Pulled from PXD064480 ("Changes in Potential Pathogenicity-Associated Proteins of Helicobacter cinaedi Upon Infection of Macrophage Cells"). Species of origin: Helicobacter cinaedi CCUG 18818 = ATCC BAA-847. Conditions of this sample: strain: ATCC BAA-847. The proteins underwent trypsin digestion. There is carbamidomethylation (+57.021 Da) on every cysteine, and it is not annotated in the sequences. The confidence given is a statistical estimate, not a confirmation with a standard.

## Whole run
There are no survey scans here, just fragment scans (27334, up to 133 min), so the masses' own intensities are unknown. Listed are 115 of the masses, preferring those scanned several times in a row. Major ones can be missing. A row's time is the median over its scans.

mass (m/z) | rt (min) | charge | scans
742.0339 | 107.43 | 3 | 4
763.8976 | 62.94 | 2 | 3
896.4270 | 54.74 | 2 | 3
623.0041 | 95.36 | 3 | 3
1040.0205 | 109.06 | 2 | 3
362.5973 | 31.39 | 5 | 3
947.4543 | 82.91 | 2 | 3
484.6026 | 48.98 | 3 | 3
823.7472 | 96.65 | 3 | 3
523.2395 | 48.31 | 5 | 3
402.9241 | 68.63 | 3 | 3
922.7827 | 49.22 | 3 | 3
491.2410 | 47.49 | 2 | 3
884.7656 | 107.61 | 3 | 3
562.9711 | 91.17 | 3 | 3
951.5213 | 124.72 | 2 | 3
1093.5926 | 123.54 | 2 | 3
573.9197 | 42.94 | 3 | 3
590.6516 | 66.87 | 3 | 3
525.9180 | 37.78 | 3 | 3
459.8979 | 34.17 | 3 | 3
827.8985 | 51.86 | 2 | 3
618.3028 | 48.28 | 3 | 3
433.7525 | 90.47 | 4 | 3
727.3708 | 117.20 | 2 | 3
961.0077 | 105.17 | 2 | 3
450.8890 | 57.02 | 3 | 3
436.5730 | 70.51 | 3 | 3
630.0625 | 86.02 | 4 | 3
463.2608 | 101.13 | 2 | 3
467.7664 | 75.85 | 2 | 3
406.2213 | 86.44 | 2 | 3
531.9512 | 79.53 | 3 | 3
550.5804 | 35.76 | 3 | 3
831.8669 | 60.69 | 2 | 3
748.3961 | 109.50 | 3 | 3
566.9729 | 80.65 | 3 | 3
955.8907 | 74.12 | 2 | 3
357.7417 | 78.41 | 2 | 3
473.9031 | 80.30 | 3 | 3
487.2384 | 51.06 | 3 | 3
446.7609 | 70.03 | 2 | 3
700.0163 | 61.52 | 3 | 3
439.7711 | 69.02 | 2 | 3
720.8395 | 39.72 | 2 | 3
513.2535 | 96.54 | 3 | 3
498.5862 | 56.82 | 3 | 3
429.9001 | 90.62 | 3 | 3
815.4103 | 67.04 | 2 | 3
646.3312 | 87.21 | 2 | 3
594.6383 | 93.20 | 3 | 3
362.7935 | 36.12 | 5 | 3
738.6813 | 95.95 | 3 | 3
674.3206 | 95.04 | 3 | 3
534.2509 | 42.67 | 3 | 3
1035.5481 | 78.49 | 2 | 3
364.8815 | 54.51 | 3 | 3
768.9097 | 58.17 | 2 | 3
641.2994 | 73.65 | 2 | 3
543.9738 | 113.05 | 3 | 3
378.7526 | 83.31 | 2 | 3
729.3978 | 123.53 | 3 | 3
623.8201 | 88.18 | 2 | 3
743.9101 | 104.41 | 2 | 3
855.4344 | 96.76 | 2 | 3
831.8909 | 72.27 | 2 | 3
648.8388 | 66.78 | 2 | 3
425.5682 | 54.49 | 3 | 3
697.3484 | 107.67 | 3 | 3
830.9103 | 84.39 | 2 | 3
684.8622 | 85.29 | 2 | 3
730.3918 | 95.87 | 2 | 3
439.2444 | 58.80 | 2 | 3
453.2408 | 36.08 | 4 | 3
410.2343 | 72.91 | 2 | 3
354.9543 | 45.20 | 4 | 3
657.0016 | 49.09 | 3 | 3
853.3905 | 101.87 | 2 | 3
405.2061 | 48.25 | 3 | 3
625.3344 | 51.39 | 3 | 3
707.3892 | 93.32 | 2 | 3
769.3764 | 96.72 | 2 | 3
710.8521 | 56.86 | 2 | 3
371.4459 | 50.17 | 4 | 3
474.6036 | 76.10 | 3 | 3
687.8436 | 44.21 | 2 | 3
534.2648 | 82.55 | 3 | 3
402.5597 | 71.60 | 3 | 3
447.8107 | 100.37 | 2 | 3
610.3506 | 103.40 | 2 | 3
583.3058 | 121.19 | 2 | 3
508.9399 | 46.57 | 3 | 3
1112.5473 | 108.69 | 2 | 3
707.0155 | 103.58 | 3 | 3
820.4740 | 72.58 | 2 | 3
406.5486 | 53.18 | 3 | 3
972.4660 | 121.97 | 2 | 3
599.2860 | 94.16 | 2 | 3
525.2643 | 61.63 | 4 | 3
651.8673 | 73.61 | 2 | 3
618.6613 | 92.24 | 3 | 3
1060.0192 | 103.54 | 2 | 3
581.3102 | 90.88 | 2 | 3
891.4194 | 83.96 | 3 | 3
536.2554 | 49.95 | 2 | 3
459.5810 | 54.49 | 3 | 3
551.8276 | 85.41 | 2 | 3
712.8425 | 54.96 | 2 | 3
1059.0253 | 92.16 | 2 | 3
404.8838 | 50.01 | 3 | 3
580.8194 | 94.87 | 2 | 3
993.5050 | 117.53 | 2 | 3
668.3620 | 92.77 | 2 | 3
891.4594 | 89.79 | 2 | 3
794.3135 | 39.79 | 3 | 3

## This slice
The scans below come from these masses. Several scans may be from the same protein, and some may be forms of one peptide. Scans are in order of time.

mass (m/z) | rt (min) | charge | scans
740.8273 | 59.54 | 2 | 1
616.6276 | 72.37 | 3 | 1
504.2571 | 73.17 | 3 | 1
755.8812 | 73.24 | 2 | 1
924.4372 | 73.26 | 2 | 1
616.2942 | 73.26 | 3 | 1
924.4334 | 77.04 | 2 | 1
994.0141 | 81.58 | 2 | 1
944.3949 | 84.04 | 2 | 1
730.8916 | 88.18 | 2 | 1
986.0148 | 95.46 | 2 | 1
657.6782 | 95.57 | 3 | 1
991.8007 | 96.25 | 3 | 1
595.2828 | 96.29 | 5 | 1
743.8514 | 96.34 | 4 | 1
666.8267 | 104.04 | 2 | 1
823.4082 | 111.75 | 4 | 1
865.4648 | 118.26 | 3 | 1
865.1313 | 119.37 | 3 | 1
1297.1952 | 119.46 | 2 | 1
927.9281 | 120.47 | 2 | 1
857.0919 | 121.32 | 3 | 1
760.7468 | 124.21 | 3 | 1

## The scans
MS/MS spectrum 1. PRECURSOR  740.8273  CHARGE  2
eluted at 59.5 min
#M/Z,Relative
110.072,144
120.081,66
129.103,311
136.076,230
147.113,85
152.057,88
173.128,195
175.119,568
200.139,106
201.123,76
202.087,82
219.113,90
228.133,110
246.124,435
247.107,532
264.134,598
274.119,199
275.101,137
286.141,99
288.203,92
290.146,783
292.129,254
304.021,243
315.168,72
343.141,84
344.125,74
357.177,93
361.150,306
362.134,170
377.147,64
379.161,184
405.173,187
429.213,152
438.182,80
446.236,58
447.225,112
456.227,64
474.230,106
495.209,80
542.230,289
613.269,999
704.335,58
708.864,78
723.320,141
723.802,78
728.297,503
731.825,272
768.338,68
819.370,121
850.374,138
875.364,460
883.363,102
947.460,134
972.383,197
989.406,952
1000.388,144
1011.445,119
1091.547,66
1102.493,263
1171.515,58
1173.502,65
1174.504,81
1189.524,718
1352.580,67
Interpreted peaks:
- y1, 175.119
- y2, 290.146
- y3, 405.173
- y4, 542.230
- y5, 613.269
- y6, 728.297
- y7, 875.364
- y7^2, 438.182
- y8, 989.406
- y8^2, 495.209
- y9, 1102.493
- y10, 1189.524
- y11, 1352.580
- b2, 292.129
- b3, 379.161
- y8-NH3, 972.383
- y10-H2O, 1171.515
- b2-H2O, 274.119
- b2-NH3, 275.101
- b3-H2O, 361.150
- b3-NH3, 362.134
- b4-H2O, 474.230
- b7-H2O, 850.374
- b10-H2O, 1173.502
- a2, 264.134
- p-H2O^2, 731.825
- int(SI-CO), 173.128
- int(IN-CO), 200.139
- int(SI), 201.123
- int(IN), 228.133
- int(SIN), 315.168
- int(NFD), 377.147
- immonium H, 110.072
- immonium F, 120.081
- immonium Y, 136.076
- b10-H2O iso1, 1174.504
Interpretation: QYSINFDAHDDR
Probability: 0.99
From: Alkanesulfonate monooxygenase (HCBAA847_2293, A0AAI8QI79)

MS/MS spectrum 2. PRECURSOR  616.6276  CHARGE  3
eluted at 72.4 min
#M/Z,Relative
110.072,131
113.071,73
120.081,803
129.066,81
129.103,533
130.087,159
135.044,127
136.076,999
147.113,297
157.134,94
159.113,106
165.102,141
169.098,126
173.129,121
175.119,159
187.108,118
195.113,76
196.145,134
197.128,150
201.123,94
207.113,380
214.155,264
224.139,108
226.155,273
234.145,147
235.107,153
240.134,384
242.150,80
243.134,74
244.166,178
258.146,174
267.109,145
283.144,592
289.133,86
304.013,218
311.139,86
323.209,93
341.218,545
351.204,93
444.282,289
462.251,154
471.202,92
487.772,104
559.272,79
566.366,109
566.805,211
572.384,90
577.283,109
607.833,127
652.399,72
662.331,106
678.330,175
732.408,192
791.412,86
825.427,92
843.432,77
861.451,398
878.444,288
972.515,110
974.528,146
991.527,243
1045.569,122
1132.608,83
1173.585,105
Interpreted peaks:
- y1, 147.113
- y2, 244.166
- y3, 341.218
- y5, 566.366
- y8, 972.515
- y10, 1173.585
- b2, 311.139
- y1-H2O, 129.103
- y1-NH3, 130.087
- y2-H2O, 226.155
- y3-H2O, 323.209
- a2, 283.144
- immonium F, 120.081
- immonium Y, 136.076
Interpretation: YFSFENSYNEPKPPK via the M+1 peak
Probability: 0.99
From: Alkanesulfonate monooxygenase (HCBAA847_2293, A0AAI8QI79)

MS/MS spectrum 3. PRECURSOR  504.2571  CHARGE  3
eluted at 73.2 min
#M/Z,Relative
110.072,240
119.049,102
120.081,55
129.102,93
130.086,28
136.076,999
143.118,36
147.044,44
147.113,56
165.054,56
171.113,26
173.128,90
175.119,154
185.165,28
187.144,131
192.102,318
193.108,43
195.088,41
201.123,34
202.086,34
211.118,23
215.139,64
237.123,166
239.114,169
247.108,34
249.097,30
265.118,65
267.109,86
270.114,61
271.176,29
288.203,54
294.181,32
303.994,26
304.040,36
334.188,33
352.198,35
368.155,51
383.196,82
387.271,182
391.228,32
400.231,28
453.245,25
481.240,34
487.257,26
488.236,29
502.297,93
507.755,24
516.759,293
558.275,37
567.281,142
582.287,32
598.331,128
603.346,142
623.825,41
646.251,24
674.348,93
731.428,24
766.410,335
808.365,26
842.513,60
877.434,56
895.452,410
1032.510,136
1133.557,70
Interpreted peaks:
- y1, 175.119
- y2, 288.203
- y3, 387.271
- y4, 502.297
- y5, 603.346
- y6, 766.410
- y7, 895.452
- y8, 1032.510
- y8^2, 516.759
- y9, 1133.557
- y9^2, 567.281
- y10^2, 623.825
- y11^2, 674.348
- b2, 265.118
- y2-NH3, 271.176
- y7-H2O, 877.434
- y8-H2O^2, 507.755
- y9-H2O^2, 558.275
- b2-H2O, 247.108
- a2, 237.123
- int(TL-CO), 187.144
- int(TH-CO), 211.118
- int(TL), 215.139
- int(TH), 239.114
- int(HE-H2O), 249.097
- int(HE), 267.109
- int(LTH-H2O), 334.188
- int(LTH), 352.198
- int(THE), 368.155
- int(TLTH), 453.245
- int(LTHE), 481.240
- immonium H, 110.072
- immonium Y, 136.076
Interpretation: YTLTHEYTDVLR
Probability: 0.99
From: Alkanesulfonate monooxygenase (HCBAA847_2293, A0AAI8QI79)

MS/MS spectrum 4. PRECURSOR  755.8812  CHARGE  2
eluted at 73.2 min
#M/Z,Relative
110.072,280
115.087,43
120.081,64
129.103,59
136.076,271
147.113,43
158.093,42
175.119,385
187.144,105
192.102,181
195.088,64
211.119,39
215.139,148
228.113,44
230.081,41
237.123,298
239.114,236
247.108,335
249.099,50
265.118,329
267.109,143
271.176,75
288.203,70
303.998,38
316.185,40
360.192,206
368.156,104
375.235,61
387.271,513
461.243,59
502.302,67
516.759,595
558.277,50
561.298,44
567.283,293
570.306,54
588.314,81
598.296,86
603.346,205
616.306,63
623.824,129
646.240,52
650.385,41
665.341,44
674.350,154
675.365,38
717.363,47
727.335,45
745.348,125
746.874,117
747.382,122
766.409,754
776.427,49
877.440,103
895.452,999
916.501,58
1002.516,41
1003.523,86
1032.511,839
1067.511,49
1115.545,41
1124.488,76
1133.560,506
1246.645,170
Same neutral mass as scan 3, at another charge and at about the same time. The peaks in common include that scan's y6, y7, y8, y8^2, y9, y9^2, y10^2 and y11^2.
Interpreted peaks:
- y1, 175.119
- y2, 288.203
- y3, 387.271
- y4, 502.302
- y5, 603.346
- y6, 766.409
- y7, 895.452
- y8, 1032.511
- y8^2, 516.759
- y9, 1133.560
- y9^2, 567.283
- y10, 1246.645
- y10^2, 623.824
- y11^2, 674.350
- b2, 265.118
- b5, 616.306
- b6, 745.348
- b9, 1124.488
- y1-NH3, 158.093
- y2-NH3, 271.176
- y7-H2O, 877.440
- y9-H2O, 1115.545
- y9-H2O^2, 558.277
- y11-H2O^2, 665.341
- b2-H2O, 247.108
- b3-H2O, 360.192
- b4-H2O, 461.243
- b5-H2O, 598.296
- b6-H2O, 727.335
- a2, 237.123
- a5, 588.314
- p-H2O^2, 746.874
- int(TL-CO), 187.144
- int(TH-CO), 211.119
- int(TL), 215.139
- int(TH), 239.114
- int(HE-H2O), 249.099
- int(HE), 267.109
- int(TLT), 316.185
- int(THE), 368.156
- immonium H, 110.072
- immonium Y, 136.076
- p-H2O^2 iso1, 747.382
Interpretation: YTLTHEYTDVLR
Probability: 0.99
From: Alkanesulfonate monooxygenase (HCBAA847_2293, A0AAI8QI79)

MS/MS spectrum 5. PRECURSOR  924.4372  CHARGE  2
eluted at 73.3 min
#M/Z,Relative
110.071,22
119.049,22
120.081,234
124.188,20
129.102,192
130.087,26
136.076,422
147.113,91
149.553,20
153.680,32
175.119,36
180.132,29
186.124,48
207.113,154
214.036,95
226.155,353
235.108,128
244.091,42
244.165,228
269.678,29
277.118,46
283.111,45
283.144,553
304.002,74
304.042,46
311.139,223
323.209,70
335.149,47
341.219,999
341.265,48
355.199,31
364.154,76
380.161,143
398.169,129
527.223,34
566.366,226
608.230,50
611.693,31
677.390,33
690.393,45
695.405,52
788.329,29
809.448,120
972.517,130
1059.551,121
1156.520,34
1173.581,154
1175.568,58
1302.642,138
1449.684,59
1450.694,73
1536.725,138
Interpreted peaks:
- y1, 147.113
- y2, 244.165
- y3, 341.219
- y5, 566.366
- y6, 695.405
- y7, 809.448
- y8, 972.517
- y9, 1059.551
- y10, 1173.581
- y11, 1302.642
- y12, 1449.684
- y13, 1536.725
- b2, 311.139
- b3, 398.169
- b6, 788.329
- y1-H2O, 129.102
- y1-NH3, 130.087
- y2-H2O, 226.155
- y3-H2O, 323.209
- y6-H2O, 677.390
- b3-H2O, 380.161
- b4-H2O, 527.223
- a2, 283.144
- int(FS-CO), 207.113
- int(FS), 235.108
- int(EN), 244.091
- int(FE), 277.118
- int(EPK), 355.199
- immonium F, 120.081
- immonium Y, 136.076
- y12 iso1, 1450.694
Interpretation: YFSFENSYNEPKPPK via the M+1 peak
Probability: 0.99
From: Alkanesulfonate monooxygenase (HCBAA847_2293, A0AAI8QI79)

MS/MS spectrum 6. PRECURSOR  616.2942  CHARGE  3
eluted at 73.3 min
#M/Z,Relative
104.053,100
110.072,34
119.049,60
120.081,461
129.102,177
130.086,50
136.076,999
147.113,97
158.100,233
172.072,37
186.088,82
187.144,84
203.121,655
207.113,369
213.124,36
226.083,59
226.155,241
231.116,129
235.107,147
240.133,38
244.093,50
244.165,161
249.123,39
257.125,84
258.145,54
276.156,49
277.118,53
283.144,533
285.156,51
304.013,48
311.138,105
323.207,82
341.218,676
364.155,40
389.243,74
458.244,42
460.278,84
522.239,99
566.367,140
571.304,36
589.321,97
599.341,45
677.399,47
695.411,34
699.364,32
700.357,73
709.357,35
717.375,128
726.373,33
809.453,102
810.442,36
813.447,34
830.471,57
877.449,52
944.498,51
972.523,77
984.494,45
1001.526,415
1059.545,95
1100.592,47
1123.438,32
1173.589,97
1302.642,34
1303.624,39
Interpreted peaks:
- y1, 147.113
- y2, 244.165
- y3, 341.218
- y5, 566.367
- y6, 695.411
- y7, 809.453
- y8, 972.523
- y9, 1059.545
- y10, 1173.589
- y11, 1302.642
- b2, 311.138
- y1-H2O, 129.102
- y1-NH3, 130.086
- y2-H2O, 226.155
- y3-H2O, 323.207
- y6-H2O, 677.399
- a2, 283.144
- int(FS-CO), 207.113
- int(EN-H2O), 226.083
- int(FS), 235.107
- int(EN), 244.093
- int(FE-CO), 249.123
- int(FE), 277.118
- immonium F, 120.081
- immonium Y, 136.076
Interpretation: YFSFENSYNEPKPPK
Probability: 0.99
From: Alkanesulfonate monooxygenase (HCBAA847_2293, A0AAI8QI79)

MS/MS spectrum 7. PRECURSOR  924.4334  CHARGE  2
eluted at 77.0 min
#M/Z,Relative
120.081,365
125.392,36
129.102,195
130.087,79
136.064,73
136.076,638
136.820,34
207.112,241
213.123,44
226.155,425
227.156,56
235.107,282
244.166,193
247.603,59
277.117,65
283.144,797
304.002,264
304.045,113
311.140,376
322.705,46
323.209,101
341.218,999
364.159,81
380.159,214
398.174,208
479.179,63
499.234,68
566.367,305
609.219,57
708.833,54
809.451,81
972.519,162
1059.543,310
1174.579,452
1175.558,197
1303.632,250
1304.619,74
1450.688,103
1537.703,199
Against scan 6, this peptide measures about 0.99 Da heavier. Shared peaks include scan 6's b2, y2, y3, y5, y7, y8 and y9. Moved by the same mass: scan 6's y10 to 1174.579, y11 to 1303.632.
Interpreted peaks:
- y2, 244.166
- y3, 341.218
- y5, 566.367
- y7, 809.451
- y8, 972.519
- y9, 1059.543
- y10, 1174.579
- y11, 1303.632
- y12, 1450.688
- y13, 1537.703
- b2, 311.140
- b3, 398.174
- y1-H2O, 129.102
- y1-NH3, 130.087
- y2-H2O, 226.155
- y3-H2O, 323.209
- b3-H2O, 380.159
- a2, 283.144
- int(FS-CO), 207.112
- int(FS), 235.107
- int(FE), 277.117
- int(SFEN[+0.9840]), 479.179
- immonium F, 120.081
- immonium Y, 136.076
Interpretation: YFSFEN[+0.9840]SYNEPKPPK
Probability: 0.90
From: Alkanesulfonate monooxygenase (HCBAA847_2293, A0AAI8QI79)

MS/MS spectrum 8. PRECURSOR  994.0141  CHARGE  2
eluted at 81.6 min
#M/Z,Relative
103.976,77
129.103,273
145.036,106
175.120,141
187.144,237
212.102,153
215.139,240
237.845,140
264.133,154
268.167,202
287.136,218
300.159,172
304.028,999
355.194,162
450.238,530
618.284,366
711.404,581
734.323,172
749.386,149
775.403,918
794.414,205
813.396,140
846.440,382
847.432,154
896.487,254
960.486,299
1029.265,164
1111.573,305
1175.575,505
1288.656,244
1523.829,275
Interpreted peaks:
- y4, 450.238
- y7, 775.403
- y8, 846.440
- y9, 960.486
- y11, 1175.575
- y12, 1288.656
- y15^2, 794.414
- b2, 215.139
- y1-H2O, 129.103
- y7-CH4SO, 711.404
- y9-CH4SO, 896.487
- y11-CH4SO, 1111.573
- b3-H2O, 268.167
- a2, 187.144
- int(NP), 212.102
- int(TAN), 287.136
Interpretation: LTANPTTLSQNAPLDGM[+15.9949]VK
Probability: 0.90
From: Outer membrane protein (HCBAA847_0926, A0AAI8MMS9)

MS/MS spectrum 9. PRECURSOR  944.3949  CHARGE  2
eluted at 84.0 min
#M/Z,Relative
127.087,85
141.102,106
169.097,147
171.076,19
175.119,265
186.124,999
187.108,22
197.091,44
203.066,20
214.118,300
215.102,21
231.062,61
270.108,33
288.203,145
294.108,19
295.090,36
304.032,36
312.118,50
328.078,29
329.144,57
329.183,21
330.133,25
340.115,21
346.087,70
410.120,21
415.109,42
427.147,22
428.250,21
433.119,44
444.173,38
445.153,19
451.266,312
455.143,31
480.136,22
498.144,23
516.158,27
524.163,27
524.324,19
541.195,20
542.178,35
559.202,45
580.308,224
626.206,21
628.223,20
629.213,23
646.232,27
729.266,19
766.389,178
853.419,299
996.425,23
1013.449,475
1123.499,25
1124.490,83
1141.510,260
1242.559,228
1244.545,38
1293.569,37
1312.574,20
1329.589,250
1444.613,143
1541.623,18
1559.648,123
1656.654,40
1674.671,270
Interpreted peaks:
- y1, 175.119
- y2, 288.203
- y3, 451.266
- y4, 580.308
- y5, 766.389
- y6, 853.419
- y7, 1013.449
- y8, 1141.510
- y9, 1242.559
- y10, 1329.589
- y11, 1444.613
- y12, 1559.648
- y13, 1674.671
- b2, 214.118
- b3, 329.144
- b4, 444.173
- b5, 559.202
- b6, 646.232
- y7-NH3, 996.425
- y8-H2O, 1123.499
- y8-NH3, 1124.490
- y10-NH3, 1312.574
- y12-H2O, 1541.623
- y13-H2O, 1656.654
- b2-NH3, 197.091
- b3-NH3, 312.118
- b4-NH3, 427.147
- b5-NH3, 542.178
- b6-H2O, 628.223
- b7-H2O, 729.266
- a2, 186.124
- int(VD-CO), 187.108
- int(DS), 203.066
- int(VD), 215.102
- int(DD), 231.062
- int(DDD), 346.087
- int(DDDS), 433.119
- int(VDDD), 445.153
Interpretation: NVDDDSTQCSWEYIR
Probability: 0.99
From: Alkanesulfonate monooxygenase (HCBAA847_2293, A0AAI8QI79)

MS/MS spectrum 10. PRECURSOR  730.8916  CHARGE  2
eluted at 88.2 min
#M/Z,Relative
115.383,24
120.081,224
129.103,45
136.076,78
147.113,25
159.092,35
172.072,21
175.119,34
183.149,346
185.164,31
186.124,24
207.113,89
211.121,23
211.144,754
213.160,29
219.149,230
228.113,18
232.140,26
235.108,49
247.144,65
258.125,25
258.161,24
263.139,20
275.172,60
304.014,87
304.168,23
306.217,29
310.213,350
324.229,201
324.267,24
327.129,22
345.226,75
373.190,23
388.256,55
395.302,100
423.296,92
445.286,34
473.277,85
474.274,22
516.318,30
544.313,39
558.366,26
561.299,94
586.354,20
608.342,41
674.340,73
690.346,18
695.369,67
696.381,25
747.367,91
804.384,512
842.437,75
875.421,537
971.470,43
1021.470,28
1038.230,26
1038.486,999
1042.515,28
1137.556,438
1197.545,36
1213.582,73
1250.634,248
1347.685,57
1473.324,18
Interpreted peaks:
- y1, 175.119
- y2, 232.140
- y3, 345.226
- y5, 561.299
- y6, 690.346
- y7, 747.367
- y8, 804.384
- y9, 875.421
- y10, 1038.486
- y11, 1137.556
- y12, 1250.634
- y13, 1347.685
- b2, 211.144
- b3, 324.229
- b4, 423.296
- b5, 586.354
- y10-NH3, 1021.470
- b3-H2O, 306.217
- a2, 183.149
- a4, 395.302
- a5, 558.366
- int(LV-CO), 185.164
- int(YA-CO), 207.113
- int(LV), 213.160
- int(YA), 235.108
- int(VY), 263.139
- int(PLV), 310.213
- int(PLVY), 473.277
- int(PLVYA), 544.313
- immonium Y, 136.076
Interpretation: IPLVYAGGESEIGR
Probability: 0.99
From: Alkanesulfonate monooxygenase (HCBAA847_2293, A0AAI8QI79)
Probable co-eluting peptide: FVGNAEFSGYIGAK/2 at m/z 730.37, with y1 147.113, b2 247.144, y3 275.172, b3 304.168, y4 388.256, y6 608.342, y7 695.369, y8 842.437, y10 1042.515, y12 1213.582

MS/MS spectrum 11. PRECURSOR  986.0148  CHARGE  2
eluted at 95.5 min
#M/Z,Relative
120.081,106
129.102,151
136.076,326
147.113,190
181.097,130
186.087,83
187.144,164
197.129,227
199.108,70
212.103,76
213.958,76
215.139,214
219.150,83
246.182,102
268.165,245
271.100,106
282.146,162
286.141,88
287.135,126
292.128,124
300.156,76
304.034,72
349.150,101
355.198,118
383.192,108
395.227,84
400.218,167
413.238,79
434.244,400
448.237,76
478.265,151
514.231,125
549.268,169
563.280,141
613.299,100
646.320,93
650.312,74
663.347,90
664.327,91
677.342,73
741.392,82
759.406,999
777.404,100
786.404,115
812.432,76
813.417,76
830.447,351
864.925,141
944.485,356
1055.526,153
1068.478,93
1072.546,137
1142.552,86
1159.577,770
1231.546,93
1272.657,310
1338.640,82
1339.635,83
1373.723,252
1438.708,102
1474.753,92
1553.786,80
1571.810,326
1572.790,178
Compared with scan 8, the neutral mass is about 16.00 Da lighter. Recurring here: scan 8's b2. Shifted by that mass: that scan's y4 to 434.244, y7 to 759.406, y8 to 830.447, y9 to 944.485, y11 to 1159.577.
Interpreted peaks:
- y1, 147.113
- y2, 246.182
- y4, 434.244
- y5, 549.268
- y7, 759.406
- y8, 830.447
- y9, 944.485
- y10, 1072.546
- y11, 1159.577
- y12, 1272.657
- y13, 1373.723
- y14, 1474.753
- y15, 1571.810
- y15^2, 786.404
- b2, 215.139
- b4, 400.218
- y1-H2O, 129.102
- y7-H2O, 741.392
- y8-H2O, 812.432
- y8-NH3, 813.417
- y10-NH3, 1055.526
- y11-NH3, 1142.552
- y15-H2O, 1553.786
- y15-H2O^2, 777.404
- b2-H2O, 197.129
- b3-H2O, 268.165
- b4-NH3, 383.192
- a2, 187.144
- int(PT-H2O), 181.097
- int(AN), 186.087
- int(PT), 199.108
- int(NP), 212.103
- int(PTT-H2O), 282.146
- int(LDG), 286.141
- int(TAN), 287.135
- int(PTT), 300.156
- int(PTTL), 413.238
- int(PLDGM), 514.231
- int(PLDGMV), 613.299
Interpretation: LTANPTTLSQNAPLDGMVK
Probability: 0.99
From: Outer membrane protein (HCBAA847_0926, A0AAI8MMS9)

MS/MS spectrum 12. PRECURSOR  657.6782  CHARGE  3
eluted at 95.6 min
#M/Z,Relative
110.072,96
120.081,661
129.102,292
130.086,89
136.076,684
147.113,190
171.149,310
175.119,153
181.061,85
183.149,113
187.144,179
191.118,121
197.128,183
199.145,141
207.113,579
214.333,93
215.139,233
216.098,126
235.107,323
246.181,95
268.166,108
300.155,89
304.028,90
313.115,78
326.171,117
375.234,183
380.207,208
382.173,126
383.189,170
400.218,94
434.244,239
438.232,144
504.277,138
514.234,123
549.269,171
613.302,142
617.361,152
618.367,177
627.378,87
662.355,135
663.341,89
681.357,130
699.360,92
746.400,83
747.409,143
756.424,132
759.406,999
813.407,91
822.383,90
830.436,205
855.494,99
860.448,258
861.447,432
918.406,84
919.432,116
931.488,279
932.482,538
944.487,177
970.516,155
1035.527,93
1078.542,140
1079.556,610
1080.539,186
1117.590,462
The same neutral mass as scan 11, in a different charge state and at about the same time. Shared peaks include scan 11's b4, y1, y2, y4, y5, y7, y8 and y9.
Interpreted peaks:
- y1, 147.113
- y2, 246.181
- y4, 434.244
- y5, 549.269
- y6, 662.355
- y7, 759.406
- y7^2, 380.207
- y8, 830.436
- y9, 944.487
- b2, 215.139
- b4, 400.218
- b7, 699.360
- y1-H2O, 129.102
- y1-NH3, 130.086
- b2-H2O, 197.128
- b3-H2O, 268.166
- b4-NH3, 383.189
- b7-H2O, 681.357
- a2, 187.144
- int(PTT), 300.155
- int(PLD), 326.171
- int(PLDGM), 514.234
- int(PLDGMV), 613.302
Interpretation: LTANPTTLSQNAPLDGMVK
Probability: 0.99
From: Outer membrane protein (HCBAA847_0926, A0AAI8MMS9)

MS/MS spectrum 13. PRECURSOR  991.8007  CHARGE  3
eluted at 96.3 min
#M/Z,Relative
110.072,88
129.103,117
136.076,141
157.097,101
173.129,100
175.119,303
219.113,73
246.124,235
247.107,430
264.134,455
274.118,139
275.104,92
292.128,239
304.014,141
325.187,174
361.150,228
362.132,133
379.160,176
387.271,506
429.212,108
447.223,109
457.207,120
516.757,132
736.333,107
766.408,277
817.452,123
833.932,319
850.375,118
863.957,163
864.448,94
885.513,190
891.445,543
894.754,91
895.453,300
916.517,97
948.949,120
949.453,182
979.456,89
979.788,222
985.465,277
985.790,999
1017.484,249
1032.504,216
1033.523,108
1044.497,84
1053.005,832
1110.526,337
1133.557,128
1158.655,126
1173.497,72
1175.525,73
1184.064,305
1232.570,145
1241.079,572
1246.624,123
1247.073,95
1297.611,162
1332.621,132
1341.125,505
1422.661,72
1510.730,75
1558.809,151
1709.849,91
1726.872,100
Interpreted peaks:
- y1, 175.119
- y3, 387.271
- y6, 766.408
- y7, 895.453
- y8, 1032.504
- y8^2, 516.757
- y9, 1133.557
- y10, 1246.624
- y12, 1510.730
- y13^2, 833.932
- y14^2, 891.445
- y15^2, 948.949
- y16^2, 1017.484
- y17^2, 1053.005
- y18^2, 1110.526
- y19^2, 1184.064
- y20^2, 1241.079
- y21^2, 1297.611
- y22^2, 1341.125
- y23^2, 1422.661
- b2, 292.128
- b3, 379.160
- y17-NH3^2, 1044.497
- y19-NH3^2, 1175.525
- y20-NH3^2, 1232.570
- y22-NH3^2, 1332.621
- b2-H2O, 274.118
- b2-NH3, 275.104
- b3-H2O, 361.150
- b3-NH3, 362.132
- b6-NH3, 736.333
- b7-H2O, 850.375
- b10-H2O, 1173.497
- a2, 264.134
- p-H2O^3, 985.465
- p-NH3^3, 985.790
- immonium H, 110.072
- immonium Y, 136.076
- y15^2 iso1, 949.453
Interpretation: QYSINFDAHDDRYTLTHEYTDVLR via the M+1 peak
Probability: 0.99
From: Alkanesulfonate monooxygenase (HCBAA847_2293, A0AAI8QI79)

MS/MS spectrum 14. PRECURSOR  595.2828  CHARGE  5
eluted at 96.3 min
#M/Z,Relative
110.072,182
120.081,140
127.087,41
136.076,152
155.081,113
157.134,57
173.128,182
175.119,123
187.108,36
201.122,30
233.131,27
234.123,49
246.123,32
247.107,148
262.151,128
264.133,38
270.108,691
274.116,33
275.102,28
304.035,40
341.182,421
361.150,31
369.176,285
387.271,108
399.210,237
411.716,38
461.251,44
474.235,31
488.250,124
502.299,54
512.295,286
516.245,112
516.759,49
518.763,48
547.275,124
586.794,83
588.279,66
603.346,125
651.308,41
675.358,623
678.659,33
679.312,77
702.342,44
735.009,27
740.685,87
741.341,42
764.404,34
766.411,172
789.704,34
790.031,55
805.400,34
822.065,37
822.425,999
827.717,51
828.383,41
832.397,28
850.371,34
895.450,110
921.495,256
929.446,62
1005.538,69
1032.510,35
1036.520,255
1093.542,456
Relative to scan 3, the neutral mass is about 1461.63 Da heavier. The peaks in common include scan 3's y1, y3, y4, y5, y6, y7, y8 and y8^2.
Interpreted peaks:
- y1, 175.119
- y3, 387.271
- y4, 502.299
- y5, 603.346
- y6, 766.411
- y7, 895.450
- y8, 1032.510
- y8^2, 516.759
- y16^3, 678.659
- y17^3, 702.342
- y18^3, 740.685
- y19^3, 789.704
- y20^3, 827.717
- b2-H2O, 274.116
- b2-NH3, 275.102
- b3-H2O, 361.150
- b4-H2O, 474.235
- b5-H2O, 588.279
- b7-H2O, 850.371
- a2, 264.133
- immonium H, 110.072
- immonium F, 120.081
- immonium Y, 136.076
Interpretation: QYSINFDAHDDRYTLTHEYTDVLR
Probability: 0.99
From: Alkanesulfonate monooxygenase (HCBAA847_2293, A0AAI8QI79)

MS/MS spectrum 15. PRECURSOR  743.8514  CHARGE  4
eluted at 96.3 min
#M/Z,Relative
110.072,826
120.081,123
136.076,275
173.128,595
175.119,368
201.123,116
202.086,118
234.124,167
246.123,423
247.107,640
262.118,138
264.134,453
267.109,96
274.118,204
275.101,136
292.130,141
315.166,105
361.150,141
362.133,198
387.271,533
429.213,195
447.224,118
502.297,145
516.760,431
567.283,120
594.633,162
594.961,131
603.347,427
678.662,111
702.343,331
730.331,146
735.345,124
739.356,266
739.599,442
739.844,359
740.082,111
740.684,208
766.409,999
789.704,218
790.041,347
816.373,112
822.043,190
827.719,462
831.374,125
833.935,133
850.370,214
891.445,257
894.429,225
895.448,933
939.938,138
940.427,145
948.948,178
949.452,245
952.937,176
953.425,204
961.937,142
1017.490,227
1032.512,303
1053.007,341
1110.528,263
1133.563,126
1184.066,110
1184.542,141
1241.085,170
The same neutral mass as scan 14, at another charge and at about the same time. The peaks in common include scan 14's y7, y8, y8^2, y16^3, y17^3, y18^3, y19^3 and y20^3.
Interpreted peaks:
- y1, 175.119
- y3, 387.271
- y4, 502.297
- y5, 603.347
- y6, 766.409
- y7, 895.448
- y8, 1032.512
- y8^2, 516.760
- y9, 1133.563
- y9^2, 567.283
- y13^2, 833.935
- y14^2, 891.445
- y14^3, 594.633
- y15^2, 948.948
- y16^2, 1017.490
- y16^3, 678.662
- y17^2, 1053.007
- y17^3, 702.343
- y18^2, 1110.528
- y18^3, 740.684
- y19^2, 1184.066
- y19^3, 789.704
- y20^2, 1241.085
- y20^3, 827.719
- y22^3, 894.429
- b2, 292.130
- b2-H2O, 274.118
- b2-NH3, 275.101
- b3-H2O, 361.150
- b3-NH3, 362.133
- b6-H2O, 735.345
- b7-H2O, 850.370
- b16-H2O^2, 961.937
- a2, 264.134
- p-H2O^4, 739.356
- p-NH3^4, 739.599
- int(SI-CO), 173.128
- int(SI), 201.123
- int(NF-CO), 234.124
- int(NF), 262.118
- int(HE), 267.109
- int(SIN), 315.166
- immonium H, 110.072
- immonium F, 120.081
- immonium Y, 136.076
- p-NH3^4 iso1, 739.844
- y19^3 iso1, 790.041
- y15^2 iso1, 949.452
Interpretation: QYSINFDAHDDRYTLTHEYTDVLR
Probability: 0.99
From: Alkanesulfonate monooxygenase (HCBAA847_2293, A0AAI8QI79)

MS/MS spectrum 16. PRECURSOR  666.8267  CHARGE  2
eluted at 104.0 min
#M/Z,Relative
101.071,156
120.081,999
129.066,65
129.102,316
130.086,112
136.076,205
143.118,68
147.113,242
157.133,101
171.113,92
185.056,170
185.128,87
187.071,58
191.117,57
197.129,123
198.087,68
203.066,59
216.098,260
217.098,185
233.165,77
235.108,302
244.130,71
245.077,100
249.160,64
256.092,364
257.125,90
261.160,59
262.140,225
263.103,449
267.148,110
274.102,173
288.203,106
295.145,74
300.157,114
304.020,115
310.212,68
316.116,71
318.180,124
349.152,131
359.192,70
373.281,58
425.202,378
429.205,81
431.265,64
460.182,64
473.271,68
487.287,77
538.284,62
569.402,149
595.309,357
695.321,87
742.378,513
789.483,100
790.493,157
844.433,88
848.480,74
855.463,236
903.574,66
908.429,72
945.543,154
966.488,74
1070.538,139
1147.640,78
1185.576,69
Interpreted peaks:
- y1, 147.113
- y2, 262.140
- y3, 425.202
- y4, 538.284
- y5, 595.309
- y6, 742.378
- y7, 855.463
- y10, 1185.576
- b2, 263.103
- y1-H2O, 129.102
- y1-NH3, 130.086
- y2-H2O, 244.130
- y8-NH3, 966.488
- b4-H2O, 460.182
- a2, 235.108
- int(GI-CO), 143.118
- int(GI), 171.113
- int(DS-H2O), 185.056
- int(SQ-H2O), 198.087
- int(DS), 203.066
- int(SQ), 216.098
- int(IF-CO), 233.165
- int(IF), 261.160
- int(IFG), 318.180
- int(IFGI), 431.265
- immonium Q, 101.071
- immonium F, 120.081
- immonium Y, 136.076
Interpretation: FDSQIFGIYDK
Probability: 0.99
From: Outer membrane protein (HCBAA847_0926, A0AAI8MMS9)

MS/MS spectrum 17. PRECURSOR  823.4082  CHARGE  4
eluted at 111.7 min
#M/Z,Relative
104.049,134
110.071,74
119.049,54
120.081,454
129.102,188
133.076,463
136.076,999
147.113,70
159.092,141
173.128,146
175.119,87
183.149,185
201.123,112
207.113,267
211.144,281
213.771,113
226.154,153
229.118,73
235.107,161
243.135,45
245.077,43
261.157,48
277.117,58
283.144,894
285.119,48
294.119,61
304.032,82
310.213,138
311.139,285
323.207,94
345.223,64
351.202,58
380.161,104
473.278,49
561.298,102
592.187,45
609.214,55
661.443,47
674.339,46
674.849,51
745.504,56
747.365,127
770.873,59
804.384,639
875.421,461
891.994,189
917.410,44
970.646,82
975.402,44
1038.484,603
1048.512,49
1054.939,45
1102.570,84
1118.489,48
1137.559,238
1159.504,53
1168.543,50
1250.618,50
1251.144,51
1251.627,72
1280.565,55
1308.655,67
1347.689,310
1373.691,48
Interpreted peaks:
- y1, 175.119
- y3, 345.223
- y5, 561.298
- y7, 747.365
- y8, 804.384
- y9, 875.421
- y10, 1038.484
- y11, 1137.559
- y12, 1250.618
- y13, 1347.689
- y13^2, 674.339
- y17^2, 891.994
- y23^2, 1251.144
- y24^2, 1308.655
- b2, 311.139
- b3-H2O, 380.161
- a2, 283.144
- int(IP-CO), 183.149
- int(FS-CO), 207.113
- int(IP), 211.144
- int(PK), 226.154
- int(FS), 235.107
- int(EI), 243.135
- int(EN[+0.9840]), 245.077
- int(FE), 277.117
- int(PLV), 310.213
- int(PKP), 323.207
- int(PLVY), 473.278
- int(PKPPKI), 661.443
- immonium F, 120.081
- immonium Y, 136.076
- y12 iso1, 1251.627
Interpretation: YFSFEN[+0.9840]SYNEPKPPKIPLVYAGGESEIGR via the M+1 peak
Probability: 0.50
Also possible: YFSFENSYN[+0.9840]EPKPPKIPLVYAGGESEIGR via the M+1 peak (confidence 0.35)
From: Alkanesulfonate monooxygenase (HCBAA847_2293, A0AAI8QI79)

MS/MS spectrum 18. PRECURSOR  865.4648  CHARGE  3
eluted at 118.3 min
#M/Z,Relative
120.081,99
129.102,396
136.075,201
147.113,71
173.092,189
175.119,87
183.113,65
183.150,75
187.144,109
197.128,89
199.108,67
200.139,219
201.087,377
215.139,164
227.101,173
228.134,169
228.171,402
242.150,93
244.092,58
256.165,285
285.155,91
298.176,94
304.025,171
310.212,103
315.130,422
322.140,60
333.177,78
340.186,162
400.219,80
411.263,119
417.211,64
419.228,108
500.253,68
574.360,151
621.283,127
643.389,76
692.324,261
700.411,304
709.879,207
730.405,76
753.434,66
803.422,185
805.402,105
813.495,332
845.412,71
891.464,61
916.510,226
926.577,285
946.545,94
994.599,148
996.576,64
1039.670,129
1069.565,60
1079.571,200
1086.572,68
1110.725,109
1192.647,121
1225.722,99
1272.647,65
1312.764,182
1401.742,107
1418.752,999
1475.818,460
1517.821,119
Interpreted peaks:
- y1, 147.113
- y3, 333.177
- y5, 574.360
- y7, 803.422
- y8, 916.510
- y9, 1079.571
- y10, 1192.647
- y12, 1418.752
- y12^2, 709.879
- y13, 1517.821
- b2, 201.087
- b3, 315.130
- y1-H2O, 129.102
- b8-NH3, 845.412
- a2, 173.092
- int(NLG), 285.155
- int(LVP), 310.212
- int(GYT), 322.140
- int(PEL), 340.186
- int(TLVP), 411.263
- immonium Y, 136.075
Interpretation: AENLGYTLTLVPELYLNDIKGEK via the M+1 peak
Probability: 0.99
From: Alkanesulfonate monooxygenase (HCBAA847_2293, A0AAI8QI79)

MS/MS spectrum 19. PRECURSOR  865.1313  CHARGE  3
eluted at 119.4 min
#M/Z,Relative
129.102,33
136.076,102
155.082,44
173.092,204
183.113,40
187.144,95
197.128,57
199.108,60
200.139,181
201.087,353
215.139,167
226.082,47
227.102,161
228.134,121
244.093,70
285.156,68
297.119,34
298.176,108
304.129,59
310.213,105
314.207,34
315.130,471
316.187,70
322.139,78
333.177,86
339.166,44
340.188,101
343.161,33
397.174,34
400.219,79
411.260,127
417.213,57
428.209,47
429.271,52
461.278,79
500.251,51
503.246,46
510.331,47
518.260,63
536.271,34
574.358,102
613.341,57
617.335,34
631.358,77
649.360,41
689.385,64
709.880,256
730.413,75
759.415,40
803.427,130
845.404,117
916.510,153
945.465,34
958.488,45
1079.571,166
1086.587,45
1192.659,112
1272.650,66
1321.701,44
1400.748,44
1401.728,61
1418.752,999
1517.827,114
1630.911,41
Interpreted peaks:
- y3, 333.177
- y5, 574.358
- y6, 689.385
- y7, 803.427
- y8, 916.510
- y9, 1079.571
- y10, 1192.659
- y11, 1321.701
- y12, 1418.752
- y12^2, 709.880
- y13, 1517.827
- y13^2, 759.415
- y14, 1630.911
- b2, 201.087
- b3, 315.130
- b13, 1401.728
- y1-H2O, 129.102
- y12-H2O, 1400.748
- b3-H2O, 297.119
- b8-NH3, 845.404
- b9-H2O, 945.465
- a2, 173.092
- int(TL-CO), 187.144
- int(VP), 197.128
- int(PE-CO), 199.108
- int(NL-CO), 200.139
- int(TL), 215.139
- int(EN-H2O), 226.082
- int(PE), 227.102
- int(NL), 228.134
- int(EN), 244.093
- int(NLG), 285.156
- int(TLT-H2O), 298.176
- int(GYT-H2O), 304.129
- int(LVP), 310.213
- int(TLV), 314.207
- int(TLT), 316.187
- int(GYT), 322.139
- int(PEL), 340.188
- int(LND), 343.161
- int(TLVP), 411.260
- int(TLTL), 429.271
- immonium Y, 136.076
Interpretation: AENLGYTLTLVPELYLNDIKGEK
Probability: 0.99
From: Alkanesulfonate monooxygenase (HCBAA847_2293, A0AAI8QI79)

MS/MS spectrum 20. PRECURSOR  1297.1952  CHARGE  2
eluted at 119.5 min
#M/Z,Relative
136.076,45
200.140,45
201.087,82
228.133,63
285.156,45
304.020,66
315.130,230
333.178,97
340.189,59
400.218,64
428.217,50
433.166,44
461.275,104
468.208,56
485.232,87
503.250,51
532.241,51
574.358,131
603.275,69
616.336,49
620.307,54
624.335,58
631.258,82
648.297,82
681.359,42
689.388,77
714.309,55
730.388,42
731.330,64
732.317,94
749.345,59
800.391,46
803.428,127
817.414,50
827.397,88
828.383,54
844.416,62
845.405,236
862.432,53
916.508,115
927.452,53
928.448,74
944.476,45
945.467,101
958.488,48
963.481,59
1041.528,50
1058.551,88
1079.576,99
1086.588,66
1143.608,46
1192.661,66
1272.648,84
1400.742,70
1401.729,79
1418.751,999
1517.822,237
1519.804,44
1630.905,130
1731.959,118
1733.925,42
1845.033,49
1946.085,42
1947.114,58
The same neutral mass as scan 19, at another charge and at about the same time. Shared peaks include that scan's y6, y7, y8, y9, y10, y12, y13 and y14.
Interpreted peaks:
- y3, 333.178
- y4, 461.275
- y5, 574.358
- y6, 689.388
- y7, 803.428
- y8, 916.508
- y9, 1079.576
- y10, 1192.661
- y12, 1418.751
- y13, 1517.822
- y14, 1630.905
- y15, 1731.959
- y16, 1845.033
- y17, 1946.085
- b2, 201.087
- b3, 315.130
- b4, 428.217
- b5, 485.232
- b6, 648.297
- b7, 749.345
- b8, 862.432
- b9, 963.481
- b13, 1401.729
- y12-H2O, 1400.742
- b5-NH3, 468.208
- b7-H2O, 731.330
- b7-NH3, 732.317
- b8-H2O, 844.416
- b8-NH3, 845.405
- b9-H2O, 945.467
- b10-H2O, 1058.551
- a4, 400.218
- a6, 620.307
- int(NL-CO), 200.140
- int(NL), 228.133
- int(NLG), 285.156
- int(PEL), 340.189
- int(PELY), 503.250
- int(PELYL), 616.336
- immonium Y, 136.076
Interpretation: AENLGYTLTLVPELYLNDIKGEK
Probability: 0.99
From: Alkanesulfonate monooxygenase (HCBAA847_2293, A0AAI8QI79)

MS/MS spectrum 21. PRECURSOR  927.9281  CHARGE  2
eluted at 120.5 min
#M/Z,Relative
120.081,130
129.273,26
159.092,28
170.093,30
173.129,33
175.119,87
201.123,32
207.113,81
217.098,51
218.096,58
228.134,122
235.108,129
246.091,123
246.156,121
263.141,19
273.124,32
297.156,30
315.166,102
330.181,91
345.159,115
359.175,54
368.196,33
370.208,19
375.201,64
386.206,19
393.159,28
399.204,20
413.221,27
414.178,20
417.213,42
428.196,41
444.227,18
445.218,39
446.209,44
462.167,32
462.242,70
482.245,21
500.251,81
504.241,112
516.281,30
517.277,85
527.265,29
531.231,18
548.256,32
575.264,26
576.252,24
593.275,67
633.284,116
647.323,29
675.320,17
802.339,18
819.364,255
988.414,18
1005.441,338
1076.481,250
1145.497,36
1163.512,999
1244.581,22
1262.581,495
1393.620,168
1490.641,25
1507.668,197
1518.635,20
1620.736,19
Interpreted peaks:
- y1, 175.119
- y2, 246.156
- y3, 375.201
- y4, 504.241
- y5, 633.284
- y6, 819.364
- y7, 1005.441
- y8, 1076.481
- y9, 1163.512
- y10, 1262.581
- y11, 1393.620
- y12, 1507.668
- y13, 1620.736
- b2, 235.108
- b5, 593.275
- y6-NH3, 802.339
- y7-NH3, 988.414
- y9-H2O, 1145.497
- y12-NH3, 1490.641
- b2-H2O, 217.098
- b3-H2O, 330.181
- b4-H2O, 444.227
- b5-H2O, 575.264
- b5-NH3, 576.252
- b6-NH3, 675.320
- a2, 207.113
- int(SI-CO), 173.129
- int(SI), 201.123
- int(NM-CO), 218.096
- int(IN), 228.134
- int(NM), 246.091
- int(SIN-H2O), 297.156
- int(SIN), 315.166
- int(NMV), 345.159
- int(INM), 359.175
- int(SINM), 446.209
- int(SAWW), 531.231
- immonium F, 120.081
- immonium W, 159.092
Interpretation: FSINMVSAWWEEEAR
Probability: 0.99
From: Alkanesulfonate monooxygenase (HCBAA847_2293, A0AAI8QI79)

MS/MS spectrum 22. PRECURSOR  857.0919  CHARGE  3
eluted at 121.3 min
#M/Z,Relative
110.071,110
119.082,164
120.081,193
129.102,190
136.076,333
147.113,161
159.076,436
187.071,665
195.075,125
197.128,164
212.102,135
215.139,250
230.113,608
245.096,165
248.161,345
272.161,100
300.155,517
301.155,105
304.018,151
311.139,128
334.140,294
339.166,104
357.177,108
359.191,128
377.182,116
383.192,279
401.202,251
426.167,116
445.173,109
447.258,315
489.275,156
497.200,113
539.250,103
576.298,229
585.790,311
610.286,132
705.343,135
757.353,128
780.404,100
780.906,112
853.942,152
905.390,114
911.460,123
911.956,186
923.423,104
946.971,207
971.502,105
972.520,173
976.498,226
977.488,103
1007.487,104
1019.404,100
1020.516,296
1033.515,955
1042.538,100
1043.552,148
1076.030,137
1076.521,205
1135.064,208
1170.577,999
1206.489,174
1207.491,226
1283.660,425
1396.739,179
Interpreted peaks:
- y1, 147.113
- y2, 248.161
- y4, 447.258
- y5, 576.298
- y6, 705.343
- y9, 976.498
- y10, 1033.515
- y11, 1170.577
- y11^2, 585.790
- y12, 1283.660
- y13, 1396.739
- y14^2, 780.404
- y15^2, 853.942
- y16^2, 911.460
- y17^2, 946.971
- y18^2, 1020.516
- y20^2, 1135.064
- b2, 187.071
- b3, 300.155
- b4, 401.202
- y1-H2O, 129.102
- y3-NH3, 359.191
- y19-NH3^2, 1076.030
- b4-H2O, 383.192
- a2, 159.076
- a3, 272.161
- int(IT-H2O), 197.128
- int(TQ-H2O), 212.102
- int(IT), 215.139
- int(TQ), 230.113
- int(FY), 311.139
- int(FAD), 334.140
- int(TQF), 377.182
- int(DFY), 426.167
- int(ADFY), 497.200
- int(DFYL), 539.250
- immonium H, 110.071
- immonium F, 120.081
- immonium Y, 136.076
- y14^2 iso1, 780.906
- y16^2 iso1, 911.956
Interpretation: N[+0.9840]AITQFADFYLLHGGTLEEAQTK via the M+1 peak
Probability: 0.90
From: Alkanesulfonate monooxygenase (HCBAA847_2293, A0AAI8QI79)

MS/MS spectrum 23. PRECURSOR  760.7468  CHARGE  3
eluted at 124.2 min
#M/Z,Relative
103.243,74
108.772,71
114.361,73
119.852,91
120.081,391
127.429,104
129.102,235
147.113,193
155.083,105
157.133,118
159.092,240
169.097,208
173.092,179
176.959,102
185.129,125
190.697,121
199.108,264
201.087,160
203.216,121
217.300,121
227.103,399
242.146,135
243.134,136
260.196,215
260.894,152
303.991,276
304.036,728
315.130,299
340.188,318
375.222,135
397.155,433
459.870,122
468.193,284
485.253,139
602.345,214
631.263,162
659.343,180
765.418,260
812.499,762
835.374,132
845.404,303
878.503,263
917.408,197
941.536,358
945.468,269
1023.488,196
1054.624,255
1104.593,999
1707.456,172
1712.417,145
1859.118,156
Interpreted peaks:
- y1, 147.113
- y2, 260.196
- y3, 375.222
- y5, 602.345
- y6, 765.418
- y7, 878.503
- y9, 1104.593
- b2, 201.087
- b3, 315.130
- y1-H2O, 129.102
- b6-NH3, 631.263
- b8-NH3, 845.404
- b9-H2O, 945.468
- a2, 173.092
- int(PEL), 340.188
Interpretation: AENLGYTLTLVPELYLNDIK via the M+1 peak
Probability: 0.90
From: Alkanesulfonate monooxygenase (HCBAA847_2293, A0AAI8QI79)

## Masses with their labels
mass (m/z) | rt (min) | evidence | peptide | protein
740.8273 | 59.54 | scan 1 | QYSINFDAHDDR | Alkanesulfonate monooxygenase (A0AAI8QI79)
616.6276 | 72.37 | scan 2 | YFSFENSYNEPKPPK via the M+1 peak | Alkanesulfonate monooxygenase (A0AAI8QI79)
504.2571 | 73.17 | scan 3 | YTLTHEYTDVLR | Alkanesulfonate monooxygenase (A0AAI8QI79)
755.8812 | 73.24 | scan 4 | YTLTHEYTDVLR | Alkanesulfonate monooxygenase (A0AAI8QI79)
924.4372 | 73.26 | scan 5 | YFSFENSYNEPKPPK via the M+1 peak | Alkanesulfonate monooxygenase (A0AAI8QI79)
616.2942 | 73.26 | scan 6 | YFSFENSYNEPKPPK | Alkanesulfonate monooxygenase (A0AAI8QI79)
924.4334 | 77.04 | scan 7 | YFSFEN[+0.9840]SYNEPKPPK | Alkanesulfonate monooxygenase (A0AAI8QI79)
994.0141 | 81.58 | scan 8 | LTANPTTLSQNAPLDGM[+15.9949]VK | Outer membrane protein (A0AAI8MMS9)
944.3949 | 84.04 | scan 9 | NVDDDSTQCSWEYIR | Alkanesulfonate monooxygenase (A0AAI8QI79)
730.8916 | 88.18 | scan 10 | IPLVYAGGESEIGR | Alkanesulfonate monooxygenase (A0AAI8QI79)
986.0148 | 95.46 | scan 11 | LTANPTTLSQNAPLDGMVK | Outer membrane protein (A0AAI8MMS9)
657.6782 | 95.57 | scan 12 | LTANPTTLSQNAPLDGMVK | Outer membrane protein (A0AAI8MMS9)
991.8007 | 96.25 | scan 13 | QYSINFDAHDDRYTLTHEYTDVLR via the M+1 peak | Alkanesulfonate monooxygenase (A0AAI8QI79)
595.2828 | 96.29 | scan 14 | QYSINFDAHDDRYTLTHEYTDVLR | Alkanesulfonate monooxygenase (A0AAI8QI79)
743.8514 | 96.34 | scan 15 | QYSINFDAHDDRYTLTHEYTDVLR | Alkanesulfonate monooxygenase (A0AAI8QI79)
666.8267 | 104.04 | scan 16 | FDSQIFGIYDK | Outer membrane protein (A0AAI8MMS9)
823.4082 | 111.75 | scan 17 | YFSFEN[+0.9840]SYNEPKPPKIPLVYAGGESEIGR via the M+1 peak (uncertain) | Alkanesulfonate monooxygenase (A0AAI8QI79)
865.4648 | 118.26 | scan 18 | AENLGYTLTLVPELYLNDIKGEK via the M+1 peak | Alkanesulfonate monooxygenase (A0AAI8QI79)
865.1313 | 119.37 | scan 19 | AENLGYTLTLVPELYLNDIKGEK | Alkanesulfonate monooxygenase (A0AAI8QI79)
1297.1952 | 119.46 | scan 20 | AENLGYTLTLVPELYLNDIKGEK | Alkanesulfonate monooxygenase (A0AAI8QI79)
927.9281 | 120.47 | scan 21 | FSINMVSAWWEEEAR | Alkanesulfonate monooxygenase (A0AAI8QI79)
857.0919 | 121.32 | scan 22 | N[+0.9840]AITQFADFYLLHGGTLEEAQTK via the M+1 peak | Alkanesulfonate monooxygenase (A0AAI8QI79)
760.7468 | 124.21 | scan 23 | AENLGYTLTLVPELYLNDIK via the M+1 peak | Alkanesulfonate monooxygenase (A0AAI8QI79)

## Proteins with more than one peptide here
- Scans 1, 2, 3, 4, 5, 6, 7, 9, 10, 13, 14, 15, 17, 18, 19, 20, 21, 22 and 23: 11 peptides of Alkanesulfonate monooxygenase (HCBAA847_2293, A0AAI8QI79). These scans cover residues 16-30, 36-58, 109-147 and 161-212 of its 340 residues.
- Scans 8, 11, 12 and 16: 2 peptides of Outer membrane protein (HCBAA847_0926, A0AAI8MMS9). These scans cover residues 74-84 and 159-177 of its 186 residues.